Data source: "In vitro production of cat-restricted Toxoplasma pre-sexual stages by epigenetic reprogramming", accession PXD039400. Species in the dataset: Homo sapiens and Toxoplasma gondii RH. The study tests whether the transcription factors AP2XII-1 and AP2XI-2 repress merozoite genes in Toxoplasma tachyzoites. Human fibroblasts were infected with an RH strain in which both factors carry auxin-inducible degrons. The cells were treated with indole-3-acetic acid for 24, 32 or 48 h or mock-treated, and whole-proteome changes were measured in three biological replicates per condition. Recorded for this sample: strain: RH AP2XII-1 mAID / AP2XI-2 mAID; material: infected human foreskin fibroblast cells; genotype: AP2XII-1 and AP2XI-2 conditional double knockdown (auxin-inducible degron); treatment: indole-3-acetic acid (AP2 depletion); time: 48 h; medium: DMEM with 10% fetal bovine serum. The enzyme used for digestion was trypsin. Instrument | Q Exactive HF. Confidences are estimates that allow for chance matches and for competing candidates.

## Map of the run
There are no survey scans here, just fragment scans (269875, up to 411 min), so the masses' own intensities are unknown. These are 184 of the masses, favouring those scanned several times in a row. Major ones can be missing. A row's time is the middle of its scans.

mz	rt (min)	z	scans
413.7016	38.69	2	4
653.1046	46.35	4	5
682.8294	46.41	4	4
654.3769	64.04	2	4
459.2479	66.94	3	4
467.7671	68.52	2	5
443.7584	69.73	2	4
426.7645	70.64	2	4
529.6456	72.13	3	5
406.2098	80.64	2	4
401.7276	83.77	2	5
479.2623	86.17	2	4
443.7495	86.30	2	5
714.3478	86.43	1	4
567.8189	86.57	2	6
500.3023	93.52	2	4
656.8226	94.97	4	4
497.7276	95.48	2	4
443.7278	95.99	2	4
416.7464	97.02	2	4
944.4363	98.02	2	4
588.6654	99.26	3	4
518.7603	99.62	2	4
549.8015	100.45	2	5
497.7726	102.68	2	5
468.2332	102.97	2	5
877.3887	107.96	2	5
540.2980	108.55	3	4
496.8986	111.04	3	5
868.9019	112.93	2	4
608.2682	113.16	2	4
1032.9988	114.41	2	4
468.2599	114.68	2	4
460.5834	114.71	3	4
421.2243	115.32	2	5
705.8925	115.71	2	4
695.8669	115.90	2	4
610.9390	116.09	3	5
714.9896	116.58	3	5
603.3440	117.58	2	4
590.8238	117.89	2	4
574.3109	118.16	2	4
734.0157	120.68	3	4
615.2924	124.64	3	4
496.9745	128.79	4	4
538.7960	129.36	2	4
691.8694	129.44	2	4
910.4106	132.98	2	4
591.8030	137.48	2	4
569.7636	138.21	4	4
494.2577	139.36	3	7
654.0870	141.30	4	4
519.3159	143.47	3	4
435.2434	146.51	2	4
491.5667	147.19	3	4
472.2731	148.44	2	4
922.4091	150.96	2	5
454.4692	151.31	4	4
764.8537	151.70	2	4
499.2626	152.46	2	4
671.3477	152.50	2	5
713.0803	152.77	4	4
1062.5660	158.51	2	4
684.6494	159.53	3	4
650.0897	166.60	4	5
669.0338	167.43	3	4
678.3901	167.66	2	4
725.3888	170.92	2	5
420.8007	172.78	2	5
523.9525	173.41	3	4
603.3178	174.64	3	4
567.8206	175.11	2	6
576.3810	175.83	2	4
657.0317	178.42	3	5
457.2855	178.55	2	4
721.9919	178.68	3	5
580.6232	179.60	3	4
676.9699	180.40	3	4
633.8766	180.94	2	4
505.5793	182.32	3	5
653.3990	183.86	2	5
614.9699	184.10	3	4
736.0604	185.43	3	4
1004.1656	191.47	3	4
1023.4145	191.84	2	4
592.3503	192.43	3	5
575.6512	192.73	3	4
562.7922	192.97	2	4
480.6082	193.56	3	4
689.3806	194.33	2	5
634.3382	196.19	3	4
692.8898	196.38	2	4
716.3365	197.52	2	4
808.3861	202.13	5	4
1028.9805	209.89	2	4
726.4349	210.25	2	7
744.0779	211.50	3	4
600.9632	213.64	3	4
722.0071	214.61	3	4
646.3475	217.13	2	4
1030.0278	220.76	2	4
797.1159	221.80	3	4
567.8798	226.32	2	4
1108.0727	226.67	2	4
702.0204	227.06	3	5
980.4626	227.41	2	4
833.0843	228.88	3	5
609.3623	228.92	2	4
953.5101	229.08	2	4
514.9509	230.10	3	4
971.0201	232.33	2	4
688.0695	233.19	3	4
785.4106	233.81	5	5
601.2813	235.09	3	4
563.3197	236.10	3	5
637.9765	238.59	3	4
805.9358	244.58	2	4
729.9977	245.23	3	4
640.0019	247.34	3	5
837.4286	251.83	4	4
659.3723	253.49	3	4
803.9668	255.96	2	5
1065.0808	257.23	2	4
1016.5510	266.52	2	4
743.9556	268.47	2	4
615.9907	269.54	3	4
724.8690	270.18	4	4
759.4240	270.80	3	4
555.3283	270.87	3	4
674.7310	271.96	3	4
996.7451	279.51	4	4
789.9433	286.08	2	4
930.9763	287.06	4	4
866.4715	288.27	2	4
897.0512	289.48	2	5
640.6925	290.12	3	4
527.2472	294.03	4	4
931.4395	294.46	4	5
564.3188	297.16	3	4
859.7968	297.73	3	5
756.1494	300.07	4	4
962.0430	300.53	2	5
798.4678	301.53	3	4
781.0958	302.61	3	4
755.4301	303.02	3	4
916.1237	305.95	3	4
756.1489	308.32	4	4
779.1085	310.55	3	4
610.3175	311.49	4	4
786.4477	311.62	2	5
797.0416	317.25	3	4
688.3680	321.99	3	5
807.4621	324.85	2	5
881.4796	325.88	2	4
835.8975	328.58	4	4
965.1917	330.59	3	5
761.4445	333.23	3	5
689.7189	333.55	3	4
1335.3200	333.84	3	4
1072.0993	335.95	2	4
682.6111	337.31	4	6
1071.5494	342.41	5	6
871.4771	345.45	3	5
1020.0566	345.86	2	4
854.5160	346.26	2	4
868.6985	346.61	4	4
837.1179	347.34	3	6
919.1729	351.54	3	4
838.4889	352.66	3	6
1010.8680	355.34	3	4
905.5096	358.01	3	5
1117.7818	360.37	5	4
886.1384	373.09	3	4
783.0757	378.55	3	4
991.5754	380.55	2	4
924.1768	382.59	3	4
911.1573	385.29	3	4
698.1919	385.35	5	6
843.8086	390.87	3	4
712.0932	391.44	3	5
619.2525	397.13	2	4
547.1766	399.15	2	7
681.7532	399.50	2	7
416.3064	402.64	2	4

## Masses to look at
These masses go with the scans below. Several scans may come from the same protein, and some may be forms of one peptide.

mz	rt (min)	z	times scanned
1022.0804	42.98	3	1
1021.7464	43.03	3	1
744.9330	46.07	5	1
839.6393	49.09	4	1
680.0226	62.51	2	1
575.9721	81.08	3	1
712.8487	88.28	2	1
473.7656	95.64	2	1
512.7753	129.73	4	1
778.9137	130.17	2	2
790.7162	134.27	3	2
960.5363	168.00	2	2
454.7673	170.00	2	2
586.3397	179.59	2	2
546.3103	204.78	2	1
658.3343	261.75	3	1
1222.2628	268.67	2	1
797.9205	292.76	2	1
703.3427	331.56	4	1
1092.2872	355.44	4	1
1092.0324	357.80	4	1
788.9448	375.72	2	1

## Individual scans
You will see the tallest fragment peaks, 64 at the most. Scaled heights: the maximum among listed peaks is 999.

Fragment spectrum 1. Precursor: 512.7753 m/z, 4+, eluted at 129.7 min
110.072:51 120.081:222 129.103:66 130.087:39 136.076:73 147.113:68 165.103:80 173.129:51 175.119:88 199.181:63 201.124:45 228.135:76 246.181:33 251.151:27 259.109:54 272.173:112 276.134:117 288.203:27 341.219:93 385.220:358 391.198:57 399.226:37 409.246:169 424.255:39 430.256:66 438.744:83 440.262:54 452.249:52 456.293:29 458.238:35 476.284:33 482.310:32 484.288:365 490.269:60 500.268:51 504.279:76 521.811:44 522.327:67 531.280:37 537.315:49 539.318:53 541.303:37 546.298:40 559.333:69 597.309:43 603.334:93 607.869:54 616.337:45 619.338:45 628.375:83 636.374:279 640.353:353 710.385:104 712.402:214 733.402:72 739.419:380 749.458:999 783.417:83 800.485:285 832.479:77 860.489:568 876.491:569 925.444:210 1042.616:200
Fragment assignments: 110.072 is immonium H | 175.119 is y1 | 385.220 is b3 | 438.744 is y7^2+ | 456.293 is a4 | 484.288 is b4 | 640.353 is y5 | 712.402 is b6 | 739.419 is y6 | 876.491 is y7
Putative IDs: {"RLDVIDMDTIHVTNLHR": "secure"}
Looks chimeric with: FQINIYVK, 2+, precursor 512.80. Ions: 147.113 is y1 | 246.181 is y2 | 276.134 is b2 | 409.246 is y3 | 522.327 is y4 | 636.374 is y5 | 749.458 is y6

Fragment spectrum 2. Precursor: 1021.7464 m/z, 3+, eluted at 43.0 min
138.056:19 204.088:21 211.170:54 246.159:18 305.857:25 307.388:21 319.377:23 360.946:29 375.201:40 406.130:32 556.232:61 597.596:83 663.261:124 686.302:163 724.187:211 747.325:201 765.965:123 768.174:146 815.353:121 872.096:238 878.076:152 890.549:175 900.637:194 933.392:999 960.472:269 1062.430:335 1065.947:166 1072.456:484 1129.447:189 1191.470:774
Fragment assignments: 246.159 is y2 | 375.201 is y3 | 556.232 is b11-18^2+ | 686.302 is b6 | 747.325 is y6 | 815.353 is b7 | 933.392 is y8 | 1062.430 is y9 | 1072.456 is b10 | 1191.470 is y10
Putative IDs: {"AREEAEEGAEGGQQGDEEEEGENEEEAR": "probable"}

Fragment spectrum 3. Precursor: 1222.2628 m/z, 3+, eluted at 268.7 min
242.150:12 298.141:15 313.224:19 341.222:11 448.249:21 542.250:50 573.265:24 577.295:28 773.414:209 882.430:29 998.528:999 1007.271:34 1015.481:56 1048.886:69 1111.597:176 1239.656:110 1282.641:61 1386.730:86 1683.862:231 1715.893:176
Fragment assignments: -
Putative IDs: not identified

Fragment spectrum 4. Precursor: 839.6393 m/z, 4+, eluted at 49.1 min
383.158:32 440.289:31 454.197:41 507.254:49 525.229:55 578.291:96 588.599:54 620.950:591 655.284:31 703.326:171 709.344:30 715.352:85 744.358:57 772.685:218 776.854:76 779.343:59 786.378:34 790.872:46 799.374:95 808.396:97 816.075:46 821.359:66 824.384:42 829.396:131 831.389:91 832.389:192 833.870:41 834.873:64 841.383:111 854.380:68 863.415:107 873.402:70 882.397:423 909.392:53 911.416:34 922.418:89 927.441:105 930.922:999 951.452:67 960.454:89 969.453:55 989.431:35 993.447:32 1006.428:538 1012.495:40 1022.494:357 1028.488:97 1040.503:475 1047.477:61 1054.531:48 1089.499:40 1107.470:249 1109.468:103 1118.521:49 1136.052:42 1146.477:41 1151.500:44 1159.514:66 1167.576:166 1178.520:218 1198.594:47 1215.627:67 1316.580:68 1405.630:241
Fragment assignments: 507.254 is y5 | 578.291 is y6 | 588.599 is y19^3+ | 620.950 is y20^3+ | 703.326 is y15^2+ | 715.352 is y7 | 772.685 is y25^3+ | 786.378 is y8 | 833.870 is y18^2+ | 854.380 is y28^3+ | 882.397 is y19^2+ | 922.418 is y20-17^2+ | 930.922 is y20^2+ | 951.452 is b10-18 | 960.454 is y10 | 969.453 is b10 | 1022.494 is b11-18 | 1040.503 is b11 | 1047.477 is y11 | 1405.630 is y15
Putative IDs: {"IAGIDTHSSSAPPSSSPPSSSPSSSSSSAHASTSGR": "probable"}

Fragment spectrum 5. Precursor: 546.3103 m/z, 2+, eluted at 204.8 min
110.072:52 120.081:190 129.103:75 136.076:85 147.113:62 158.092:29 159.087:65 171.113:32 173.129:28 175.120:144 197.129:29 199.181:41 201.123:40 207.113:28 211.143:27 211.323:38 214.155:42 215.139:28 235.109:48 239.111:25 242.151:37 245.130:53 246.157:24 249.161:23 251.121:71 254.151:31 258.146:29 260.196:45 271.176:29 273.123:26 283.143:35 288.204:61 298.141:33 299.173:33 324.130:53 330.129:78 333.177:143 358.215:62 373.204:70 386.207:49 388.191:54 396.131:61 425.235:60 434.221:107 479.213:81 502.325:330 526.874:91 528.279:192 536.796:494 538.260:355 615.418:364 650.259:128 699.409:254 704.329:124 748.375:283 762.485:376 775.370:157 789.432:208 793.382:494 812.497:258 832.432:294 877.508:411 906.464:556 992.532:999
Fragment assignments: 120.081 is immonium F | 158.092 is y1-17 | 175.120 is y1 | 271.176 is y2-17 | 288.204 is y2 | 330.129 is b3 | 502.325 is y4 | 615.418 is y5 | 762.485 is y6 | 877.508 is y7 | 992.532 is y8
Putative IDs: {"VDDFLTILR": "secure"}

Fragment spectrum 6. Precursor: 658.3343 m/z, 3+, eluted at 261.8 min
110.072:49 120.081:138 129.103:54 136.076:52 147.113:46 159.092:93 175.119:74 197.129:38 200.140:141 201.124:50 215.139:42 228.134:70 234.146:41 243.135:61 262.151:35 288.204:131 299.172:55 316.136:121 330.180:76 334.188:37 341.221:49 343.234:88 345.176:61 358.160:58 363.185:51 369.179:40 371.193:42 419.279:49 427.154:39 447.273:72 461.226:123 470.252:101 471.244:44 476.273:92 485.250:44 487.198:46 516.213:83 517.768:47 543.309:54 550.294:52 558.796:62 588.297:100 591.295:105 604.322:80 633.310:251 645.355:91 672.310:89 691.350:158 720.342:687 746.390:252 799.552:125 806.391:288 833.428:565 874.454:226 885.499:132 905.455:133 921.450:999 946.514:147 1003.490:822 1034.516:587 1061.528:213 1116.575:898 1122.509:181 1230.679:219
Fragment assignments: 110.072 is immonium H | 136.076 is immonium Y | 159.092 is immonium W | 175.119 is y1 | 200.140 is a2 | 228.134 is b2 | 262.151 is y2 | 299.172 is b3 | 371.193 is internal-LEQ | 470.252 is y4 | 485.250 is internal-LYHA | 516.213 is internal-AEWE | 558.796 is y9^2+ | 633.310 is y5 | 746.390 is y6 | 874.454 is y7 | 1003.490 is y8 | 1116.575 is y9
Putative IDs: {"NLAEWEILEQLYHASR picked at isotope +1": "secure"}

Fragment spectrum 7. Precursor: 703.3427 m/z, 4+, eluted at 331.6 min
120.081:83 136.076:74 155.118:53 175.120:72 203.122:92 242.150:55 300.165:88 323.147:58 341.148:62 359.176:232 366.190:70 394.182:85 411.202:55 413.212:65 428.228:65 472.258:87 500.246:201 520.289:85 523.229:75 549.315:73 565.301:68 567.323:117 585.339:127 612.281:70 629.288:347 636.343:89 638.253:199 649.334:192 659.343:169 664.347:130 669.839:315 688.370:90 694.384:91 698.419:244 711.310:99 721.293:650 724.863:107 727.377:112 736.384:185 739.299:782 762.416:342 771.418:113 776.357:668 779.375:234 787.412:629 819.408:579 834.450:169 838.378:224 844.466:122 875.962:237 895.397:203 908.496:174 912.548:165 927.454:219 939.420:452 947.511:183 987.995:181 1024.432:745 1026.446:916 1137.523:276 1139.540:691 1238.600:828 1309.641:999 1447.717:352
Fragment assignments: 120.081 is immonium F | 136.076 is immonium Y | 323.147 is b4 | 366.190 is a5 | 394.182 is b5 | 413.212 is y3 | 500.246 is y4 | 523.229 is b6 | 629.288 is y5 | 638.253 is b7 | 711.310 is a8 | 721.293 is b8-18 | 739.299 is b8 | 776.357 is y6 | 779.375 is y13-17^2+ | 838.378 is b9 | 895.397 is b10 | 927.454 is b19-18^2+ | 939.420 is y7 | 1024.432 is b11 | 1026.446 is y8 | 1137.523 is b12 | 1139.540 is y9 | 1238.600 is y10 | 1309.641 is y11
Putative IDs: {"GGAHAEDTVGELVQHAVLSYFESHEK": "secure"}

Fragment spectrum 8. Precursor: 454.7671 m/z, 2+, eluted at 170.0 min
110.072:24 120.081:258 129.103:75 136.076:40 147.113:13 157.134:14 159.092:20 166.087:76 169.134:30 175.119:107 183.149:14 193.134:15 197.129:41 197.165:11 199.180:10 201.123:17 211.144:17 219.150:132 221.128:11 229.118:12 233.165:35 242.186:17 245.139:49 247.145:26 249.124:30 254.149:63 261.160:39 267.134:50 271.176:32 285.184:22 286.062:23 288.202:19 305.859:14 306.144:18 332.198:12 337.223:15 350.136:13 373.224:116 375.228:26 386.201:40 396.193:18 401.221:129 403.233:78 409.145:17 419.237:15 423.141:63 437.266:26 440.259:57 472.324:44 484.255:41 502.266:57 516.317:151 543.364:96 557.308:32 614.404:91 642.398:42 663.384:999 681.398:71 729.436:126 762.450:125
Fragment assignments: -
Putative IDs: no peptide assigned

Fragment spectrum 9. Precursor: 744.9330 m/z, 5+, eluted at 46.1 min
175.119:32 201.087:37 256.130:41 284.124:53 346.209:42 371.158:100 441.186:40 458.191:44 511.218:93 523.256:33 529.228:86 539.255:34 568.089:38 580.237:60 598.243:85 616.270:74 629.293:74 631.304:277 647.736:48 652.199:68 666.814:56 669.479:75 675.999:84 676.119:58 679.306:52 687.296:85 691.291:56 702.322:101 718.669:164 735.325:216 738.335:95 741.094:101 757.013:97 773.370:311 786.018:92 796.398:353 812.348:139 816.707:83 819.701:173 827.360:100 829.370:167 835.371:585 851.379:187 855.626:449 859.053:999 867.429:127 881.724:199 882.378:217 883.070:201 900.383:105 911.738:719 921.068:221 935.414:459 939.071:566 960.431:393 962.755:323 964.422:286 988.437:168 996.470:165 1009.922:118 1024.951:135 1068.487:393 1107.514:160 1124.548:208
Fragment assignments: 201.087 is b2 | 256.130 is internal-PAS | 284.124 is b3-18 | 346.209 is y3 | 371.158 is internal-PASD | 539.255 is b6-18 | 631.304 is y11^2+ | 666.814 is y12^2+ | 773.370 is y15^2+ | 796.398 is y7 | 812.348 is b9-18 | 835.371 is y25^3+ | 859.053 is y26^3+ | 867.429 is y8 | 911.738 is y28^3+ | 935.414 is y29^3+ | 960.431 is y19^2+ | 964.422 is y30^3+ | 988.437 is b11 | 996.470 is y9 | 1024.951 is y20^2+ | 1068.487 is y21^2+ | 1107.514 is y10-17 | 1124.548 is y10
Putative IDs: {"EATPASDSASASAAGSSHSESESAAAAAHQEAPSHEAQK": "probable"}

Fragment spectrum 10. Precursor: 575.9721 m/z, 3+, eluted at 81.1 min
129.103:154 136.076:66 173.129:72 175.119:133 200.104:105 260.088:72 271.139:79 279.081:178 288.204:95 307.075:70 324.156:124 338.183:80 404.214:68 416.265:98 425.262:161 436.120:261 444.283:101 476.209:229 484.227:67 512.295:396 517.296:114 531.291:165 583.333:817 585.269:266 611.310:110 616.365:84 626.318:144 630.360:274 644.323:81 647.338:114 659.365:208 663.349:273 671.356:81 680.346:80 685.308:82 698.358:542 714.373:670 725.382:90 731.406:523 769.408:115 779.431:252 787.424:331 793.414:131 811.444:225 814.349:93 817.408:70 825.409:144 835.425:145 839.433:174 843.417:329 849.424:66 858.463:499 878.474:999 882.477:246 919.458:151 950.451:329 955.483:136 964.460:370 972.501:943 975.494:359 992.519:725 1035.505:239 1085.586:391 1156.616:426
Fragment assignments: 136.076 is immonium Y | 175.119 is y1 | 200.104 is b2 | 288.204 is y2 | 425.262 is y3 | 659.365 is y5 | 714.373 is y13^2+ | 787.424 is y6 | 858.463 is y7 | 955.483 is y8-17 | 972.501 is y8 | 1085.586 is y9 | 1156.616 is y10
Putative IDs: {"AQVAAEALNAQYAHLR": "secure"}

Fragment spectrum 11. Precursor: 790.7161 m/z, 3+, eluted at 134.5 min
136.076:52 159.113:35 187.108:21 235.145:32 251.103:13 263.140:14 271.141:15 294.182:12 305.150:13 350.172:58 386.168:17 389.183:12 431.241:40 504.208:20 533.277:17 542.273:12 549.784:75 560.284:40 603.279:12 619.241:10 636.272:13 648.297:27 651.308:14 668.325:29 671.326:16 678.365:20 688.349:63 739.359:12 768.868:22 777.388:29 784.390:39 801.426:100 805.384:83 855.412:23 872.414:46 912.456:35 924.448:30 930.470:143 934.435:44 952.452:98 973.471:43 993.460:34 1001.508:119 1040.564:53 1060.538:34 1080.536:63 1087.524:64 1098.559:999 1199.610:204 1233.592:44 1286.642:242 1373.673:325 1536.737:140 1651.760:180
Fragment assignments: 136.076 is immonium Y | 159.113 is a2 | 187.108 is b2 | 235.145 is internal-VY-28 | 251.103 is internal-YS | 263.140 is internal-VY | 271.141 is internal-VGN | 294.182 is y2 | 350.172 is b3 | 386.168 is internal-GNVD | 431.241 is y3 | 542.273 is y4-18 | 549.784 is y9^2+ | 560.284 is y4 | 603.279 is b6-17 | 668.325 is internal-PAELQE | 688.349 is y5 | 768.868 is y13^2+ | 801.426 is y6 | 912.456 is y7-18 | 930.470 is y7 | 952.452 is y17-18^2+ | 1001.508 is y8 | 1098.559 is y9 | 1199.610 is y10 | 1286.642 is y11 | 1373.673 is y12 | 1536.737 is y13 | 1651.760 is y14
Putative IDs: {"SVYVGNVDYSSTPAELQEHFK": "secure"}

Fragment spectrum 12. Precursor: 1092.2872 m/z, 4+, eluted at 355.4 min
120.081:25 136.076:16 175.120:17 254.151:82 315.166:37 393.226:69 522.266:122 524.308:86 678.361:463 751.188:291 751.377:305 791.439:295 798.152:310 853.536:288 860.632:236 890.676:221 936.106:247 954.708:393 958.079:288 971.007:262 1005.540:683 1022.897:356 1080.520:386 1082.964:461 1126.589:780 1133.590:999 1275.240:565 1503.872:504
Fragment assignments: 120.081 is immonium F | 136.076 is immonium Y | 175.120 is y1 | 254.151 is b3-18 | 393.226 is y3 | 522.266 is y4 | 678.361 is y6 | 791.439 is y7 | 1005.540 is y9 | 1133.590 is y10
Putative IDs: {"LSALGNNVAC(+57.02)NDYVALLHTDM(+15.99)DKETEEIVQDVLGVEAFR picked at isotope +1": "uncertain"}

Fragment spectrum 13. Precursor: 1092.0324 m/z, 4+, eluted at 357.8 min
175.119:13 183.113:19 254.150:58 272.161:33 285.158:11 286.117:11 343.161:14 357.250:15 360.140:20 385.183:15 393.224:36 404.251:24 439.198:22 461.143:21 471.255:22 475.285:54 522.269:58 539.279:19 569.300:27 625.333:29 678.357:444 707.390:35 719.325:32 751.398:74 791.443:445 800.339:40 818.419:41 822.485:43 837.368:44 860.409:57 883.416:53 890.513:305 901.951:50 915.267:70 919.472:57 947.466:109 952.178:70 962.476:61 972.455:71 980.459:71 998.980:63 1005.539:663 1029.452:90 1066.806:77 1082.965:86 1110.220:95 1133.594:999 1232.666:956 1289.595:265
Fragment assignments: 175.119 is y1 | 183.113 is b2-18 | 254.150 is b3-18 | 272.161 is b3 | 285.158 is internal-LGN | 286.117 is internal-GNN | 343.161 is internal-VQD | 360.140 is internal-ETE | 385.183 is internal-GNNV | 393.224 is y3 | 461.143 is internal-AC(+57.02)ND | 522.269 is y4 | 539.279 is b6-17 | 678.357 is y6 | 791.443 is y7 | 890.513 is y8 | 1005.539 is y9 | 1133.594 is y10 | 1232.666 is y11
Putative IDs: {"LSALGNNVAC(+57.02)NDYVALLHTDM(+15.99)DKETEEIVQDVLGVEAFR": "probable"}

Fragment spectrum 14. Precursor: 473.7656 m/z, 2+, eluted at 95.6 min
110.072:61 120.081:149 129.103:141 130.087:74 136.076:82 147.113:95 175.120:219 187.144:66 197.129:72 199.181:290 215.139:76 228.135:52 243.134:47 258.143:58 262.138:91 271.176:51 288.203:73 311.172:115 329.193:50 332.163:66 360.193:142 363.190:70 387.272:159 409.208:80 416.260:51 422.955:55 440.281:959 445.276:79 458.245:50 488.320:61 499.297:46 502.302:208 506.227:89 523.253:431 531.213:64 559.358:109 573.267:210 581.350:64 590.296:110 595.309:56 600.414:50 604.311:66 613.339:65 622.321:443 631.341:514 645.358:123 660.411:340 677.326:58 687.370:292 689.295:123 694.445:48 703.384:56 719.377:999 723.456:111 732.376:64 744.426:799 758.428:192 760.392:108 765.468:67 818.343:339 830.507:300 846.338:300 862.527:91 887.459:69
Fragment assignments: 175.120 is y1 | 271.176 is y2-17 | 288.203 is y2 | 387.272 is y3 | 502.302 is y4 | 631.341 is y5 | 744.426 is y6
Putative IDs: {"TTLEDVLR": "secure"}

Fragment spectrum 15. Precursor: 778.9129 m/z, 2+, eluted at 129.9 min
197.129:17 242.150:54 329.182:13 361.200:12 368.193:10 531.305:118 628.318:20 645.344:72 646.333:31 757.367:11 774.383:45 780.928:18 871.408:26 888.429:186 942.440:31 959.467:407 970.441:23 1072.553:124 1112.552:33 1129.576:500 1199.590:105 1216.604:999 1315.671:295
Fragment assignments: 242.150 is b3 | 329.182 is internal-SGLA | 361.200 is y2 | 531.305 is y4 | 628.318 is y5-17 | 645.344 is y5 | 757.367 is y6-17 | 774.383 is y6 | 871.408 is y7-17 | 888.429 is y7 | 942.440 is y8-17 | 959.467 is y8 | 1072.553 is y9 | 1112.552 is y10-17 | 1129.576 is y10 | 1199.590 is y11-17 | 1216.604 is y11 | 1315.671 is y12
Putative IDs: {"AAVVSGLANENGLWR": "secure"}

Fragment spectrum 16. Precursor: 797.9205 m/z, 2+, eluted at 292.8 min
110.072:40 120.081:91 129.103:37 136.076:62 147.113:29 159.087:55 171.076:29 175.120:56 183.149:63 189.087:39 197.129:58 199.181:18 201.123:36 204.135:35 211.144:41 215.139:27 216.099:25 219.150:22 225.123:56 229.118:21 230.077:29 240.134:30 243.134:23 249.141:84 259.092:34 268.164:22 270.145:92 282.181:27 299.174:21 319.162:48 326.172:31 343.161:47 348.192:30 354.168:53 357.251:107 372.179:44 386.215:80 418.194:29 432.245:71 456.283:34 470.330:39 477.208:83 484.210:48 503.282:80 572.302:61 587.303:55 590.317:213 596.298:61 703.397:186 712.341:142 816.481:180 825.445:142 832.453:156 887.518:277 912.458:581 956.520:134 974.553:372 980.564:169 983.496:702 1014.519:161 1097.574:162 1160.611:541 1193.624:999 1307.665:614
Fragment assignments: 120.081 is immonium F | 129.103 is y1-18 | 147.113 is y1 | 171.076 is b2-18 | 189.087 is b2 | 204.135 is y2 | 270.145 is b3-18 | 319.162 is y3 | 432.245 is y4 | 503.282 is y5 | 572.302 is y6-18 | 590.317 is y6 | 703.397 is y7 | 816.481 is y8 | 887.518 is y9 | 974.553 is y10 | 1160.611 is y12
Putative IDs: {"TSVFDASALLSALDGK": "secure"}

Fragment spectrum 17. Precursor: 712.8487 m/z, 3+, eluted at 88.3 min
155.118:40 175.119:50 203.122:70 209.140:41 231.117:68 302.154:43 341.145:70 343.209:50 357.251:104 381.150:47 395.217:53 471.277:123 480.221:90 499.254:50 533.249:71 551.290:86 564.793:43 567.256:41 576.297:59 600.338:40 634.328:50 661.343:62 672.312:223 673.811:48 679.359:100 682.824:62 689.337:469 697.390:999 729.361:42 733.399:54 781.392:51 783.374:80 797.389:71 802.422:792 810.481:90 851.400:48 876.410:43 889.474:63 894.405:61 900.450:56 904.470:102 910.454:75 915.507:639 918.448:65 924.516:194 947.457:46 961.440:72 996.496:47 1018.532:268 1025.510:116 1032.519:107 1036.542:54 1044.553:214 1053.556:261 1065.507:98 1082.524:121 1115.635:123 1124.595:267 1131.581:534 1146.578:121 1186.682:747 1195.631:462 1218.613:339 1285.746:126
Fragment assignments: -
Putative IDs: no confident match
Seems to contain ions of: VMAAENIPENPLK, 2+, precursor 713.38. Ions: 231.117 is b2 | 302.154 is b3 | 357.251 is y3 | 600.338 is y5 | 697.390 is y6 | 729.361 is b7 | 924.516 is y8 | 1053.556 is y9 | 1124.595 is y10 | 1195.631 is y11

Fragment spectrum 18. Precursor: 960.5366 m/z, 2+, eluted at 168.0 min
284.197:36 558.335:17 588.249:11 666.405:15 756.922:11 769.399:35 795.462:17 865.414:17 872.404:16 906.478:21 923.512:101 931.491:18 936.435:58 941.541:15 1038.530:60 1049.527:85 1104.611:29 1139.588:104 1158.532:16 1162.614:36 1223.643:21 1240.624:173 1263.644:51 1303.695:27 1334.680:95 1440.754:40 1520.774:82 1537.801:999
Fragment assignments: 284.197 is b3 | 666.405 is y5 | 769.399 is y13^2+ | 795.462 is y6 | 906.478 is y7-17 | 923.512 is y7 | 1038.530 is y8 | 1139.588 is y9 | 1240.624 is y10 | 1440.754 is y12 | 1520.774 is y13-17 | 1537.801 is y13
Putative IDs: {"GLIVPSITTDQELQHLR": "secure"}

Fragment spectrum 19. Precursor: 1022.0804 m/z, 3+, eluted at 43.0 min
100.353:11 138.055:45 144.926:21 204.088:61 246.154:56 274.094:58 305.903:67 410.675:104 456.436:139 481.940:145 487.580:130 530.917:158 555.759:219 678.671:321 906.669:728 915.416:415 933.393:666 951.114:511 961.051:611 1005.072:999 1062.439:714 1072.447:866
Fragment assignments: 246.154 is y2 | 933.393 is y8 | 1062.439 is y9 | 1072.447 is b10
Putative IDs: {"AREEAEEGAEGGQQGDEEEEGENEEEAR picked at isotope +1": "uncertain"}

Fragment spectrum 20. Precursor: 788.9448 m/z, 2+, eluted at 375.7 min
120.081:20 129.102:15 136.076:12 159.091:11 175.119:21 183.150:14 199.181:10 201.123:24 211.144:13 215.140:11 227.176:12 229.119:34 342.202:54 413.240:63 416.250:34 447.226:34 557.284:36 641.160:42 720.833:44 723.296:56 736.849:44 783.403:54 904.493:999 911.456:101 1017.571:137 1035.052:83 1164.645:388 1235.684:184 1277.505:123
Fragment assignments: 120.081 is immonium F | 159.091 is immonium W | 175.119 is y1 | 183.150 is internal-IP-28 | 199.181 is internal-LL-28 | 201.123 is a2 | 211.144 is internal-IP | 227.176 is internal-LL | 229.119 is b2 | 342.202 is b3 | 413.240 is b4 | 904.493 is y7 | 1017.571 is y8 | 1164.645 is y9 | 1235.684 is y10
Putative IDs: {"DLLAFIPLLSTW(+31.99)R": "favoured"}

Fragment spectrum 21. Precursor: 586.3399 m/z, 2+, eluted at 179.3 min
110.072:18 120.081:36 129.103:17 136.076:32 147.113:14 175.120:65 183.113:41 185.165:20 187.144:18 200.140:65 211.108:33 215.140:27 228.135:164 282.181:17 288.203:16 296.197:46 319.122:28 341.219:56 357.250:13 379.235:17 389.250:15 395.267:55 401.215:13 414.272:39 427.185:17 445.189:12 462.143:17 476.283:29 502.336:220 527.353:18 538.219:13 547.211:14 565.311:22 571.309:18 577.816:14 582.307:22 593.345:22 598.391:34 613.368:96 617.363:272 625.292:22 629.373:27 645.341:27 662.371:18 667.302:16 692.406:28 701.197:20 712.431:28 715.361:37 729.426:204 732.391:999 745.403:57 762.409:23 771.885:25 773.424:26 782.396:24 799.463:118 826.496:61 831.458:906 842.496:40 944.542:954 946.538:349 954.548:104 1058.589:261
Fragment assignments: 175.120 is y1 | 187.144 is internal-LT-28 | 200.140 is a2 | 211.108 is b2-17 | 215.140 is internal-LT | 228.135 is b2 | 288.203 is y2 | 341.219 is b3 | 389.250 is y3 | 502.336 is y4 | 617.363 is y5 | 715.361 is y6-17 | 732.391 is y6 | 831.458 is y7 | 944.542 is y8 | 1058.589 is y9
Putative IDs: {"LNLVDDLTLR": "secure"}

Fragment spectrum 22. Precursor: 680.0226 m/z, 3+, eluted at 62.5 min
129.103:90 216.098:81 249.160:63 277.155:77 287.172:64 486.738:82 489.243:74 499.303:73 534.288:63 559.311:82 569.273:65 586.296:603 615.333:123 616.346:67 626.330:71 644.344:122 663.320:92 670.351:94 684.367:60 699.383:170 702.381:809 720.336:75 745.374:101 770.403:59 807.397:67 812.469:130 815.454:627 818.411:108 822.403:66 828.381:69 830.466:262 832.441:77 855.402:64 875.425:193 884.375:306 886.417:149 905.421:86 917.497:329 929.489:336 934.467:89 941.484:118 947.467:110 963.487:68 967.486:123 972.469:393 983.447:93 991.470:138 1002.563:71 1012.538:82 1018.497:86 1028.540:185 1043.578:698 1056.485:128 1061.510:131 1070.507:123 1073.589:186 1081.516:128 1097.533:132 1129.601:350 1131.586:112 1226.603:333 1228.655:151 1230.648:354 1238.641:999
Fragment assignments: 489.243 is y5 | 569.273 is y6-17 | 586.296 is y6 | 670.351 is b13^2+ | 699.383 is y7 | 812.469 is y8 | 934.467 is y18^2+ | 1012.538 is y10 | 1097.533 is b11 | 1226.603 is b12 | 1238.641 is y12
Putative IDs: {"AVVEESGKPEAEILPAGGER": "probable"}

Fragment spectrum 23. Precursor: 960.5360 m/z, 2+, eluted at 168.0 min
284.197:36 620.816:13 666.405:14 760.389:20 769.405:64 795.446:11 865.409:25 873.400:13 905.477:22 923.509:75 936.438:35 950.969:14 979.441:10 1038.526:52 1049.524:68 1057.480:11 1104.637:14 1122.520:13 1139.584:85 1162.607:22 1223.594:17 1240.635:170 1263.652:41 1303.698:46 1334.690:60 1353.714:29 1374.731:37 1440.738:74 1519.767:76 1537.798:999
The same precursor as scan 18 and at about the same time. The peaks in common include scan 18's y6, y7, y8, y9, y10, y12, y13 and y13^2+.
Fragment assignments: 284.197 is b3 | 620.816 is y10^2+ | 666.405 is y5 | 760.389 is y13-18^2+ | 769.405 is y13^2+ | 795.446 is y6 | 923.509 is y7 | 1038.526 is y8 | 1139.584 is y9 | 1223.594 is y10-17 | 1240.635 is y10 | 1353.714 is y11 | 1440.738 is y12 | 1519.767 is y13-18 | 1537.798 is y13
Putative IDs: {"GLIVPSITTDQELQHLR": "secure"}

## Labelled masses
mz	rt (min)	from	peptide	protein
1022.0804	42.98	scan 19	AREEAEEGAEGGQQGDEEEEGENEEEAR picked at isotope +1 (uncertain)	Radical SAM domain-containing protein (A0A7J6KEJ6), if the peptide is right
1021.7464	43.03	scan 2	AREEAEEGAEGGQQGDEEEEGENEEEAR	Radical SAM domain-containing protein (A0A7J6KEJ6)
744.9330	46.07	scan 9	EATPASDSASASAAGSSHSESESAAAAAHQEAPSHEAQK	Trichohyalin, putative (A0A0F7V743)
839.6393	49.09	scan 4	IAGIDTHSSSAPPSSSPPSSSPSSSSSSAHASTSGR	NEDD8-activating enzyme E1 catalytic subunit (A0A7J6KA26)
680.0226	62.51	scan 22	AVVEESGKPEAEILPAGGER	Trichohyalin, putative (A0A0F7V743)
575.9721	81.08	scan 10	AQVAAEALNAQYAHLR	NEDD8-activating enzyme E1 catalytic subunit (A0A7J6KA26)
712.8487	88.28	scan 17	unassigned	-
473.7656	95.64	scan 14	TTLEDVLR	Trichohyalin, putative (A0A0F7V743)
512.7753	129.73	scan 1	RLDVIDMDTIHVTNLHR	NEDD8-activating enzyme E1 catalytic subunit (A0A7J6KA26)
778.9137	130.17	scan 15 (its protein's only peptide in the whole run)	AAVVSGLANENGLWR	Putative transmembrane protein (B9PUU7) (rests on one peptide)
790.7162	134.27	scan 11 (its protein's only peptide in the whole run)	SVYVGNVDYSSTPAELQEHFK	RNA recognition motif-containing protein (B6KTS4) (rests on one peptide)
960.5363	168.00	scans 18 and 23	GLIVPSITTDQELQHLR	EIF6
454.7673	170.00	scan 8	unassigned	-
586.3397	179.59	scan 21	LNLVDDLTLR	EIF6
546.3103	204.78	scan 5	VDDFLTILR	Radical SAM domain-containing protein (A0A7J6KEJ6)
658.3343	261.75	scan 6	NLAEWEILEQLYHASR picked at isotope +1	Radical SAM domain-containing protein (A0A7J6KEJ6)
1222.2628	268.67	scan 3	unassigned	-
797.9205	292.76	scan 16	TSVFDASALLSALDGK	Radical SAM domain-containing protein (A0A7J6KEJ6)
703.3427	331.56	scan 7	GGAHAEDTVGELVQHAVLSYFESHEK	Trichohyalin, putative (A0A0F7V743)
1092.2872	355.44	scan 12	LSALGNNVAC(+57.02)NDYVALLHTDM(+15.99)DKETEEIVQDVLGVEAFR picked at isotope +1 (uncertain)	EIF6, if the peptide is right
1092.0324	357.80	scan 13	LSALGNNVAC(+57.02)NDYVALLHTDM(+15.99)DKETEEIVQDVLGVEAFR	EIF6
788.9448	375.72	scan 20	DLLAFIPLLSTW(+31.99)R (uncertain)	Trichohyalin, putative (A0A0F7V743), if the peptide is right

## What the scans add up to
- Scans 1, 4 and 10: 3 peptides of NEDD8-activating enzyme E1 catalytic subunit (TGRH88_012570, A0A7J6KA26, Toxoplasma gondii). These scans cover residues 83-99, 113-128 and 332-367 of its 587 residues.
- Scans 2, 5, 6 and 16: 4 peptides of Radical SAM domain-containing protein (TGRH88_021390, A0A7J6KEJ6, Toxoplasma gondii). These scans cover residues 41-56, 157-184, 233-248 and 420-428 of its 610 residues. Scan 19 may belong here too.
- Scans 7, 9, 14 and 22: 4 peptides of Trichohyalin, putative (BN1205_066180, A0A0F7V743, Toxoplasma gondii). These scans cover residues 72-91, 337-362, 842-849 and 1350-1388 of its 1764 residues. Scan 20 may belong here too.
- Scans 13, 18, 21 and 23: 3 peptides of Eukaryotic translation initiation factor 6 (EIF6, B9PVB9, Toxoplasma gondii). These scans cover residues 84-100, 116-154 and 247-256 of its 264 residues. Scan 12 may belong here too.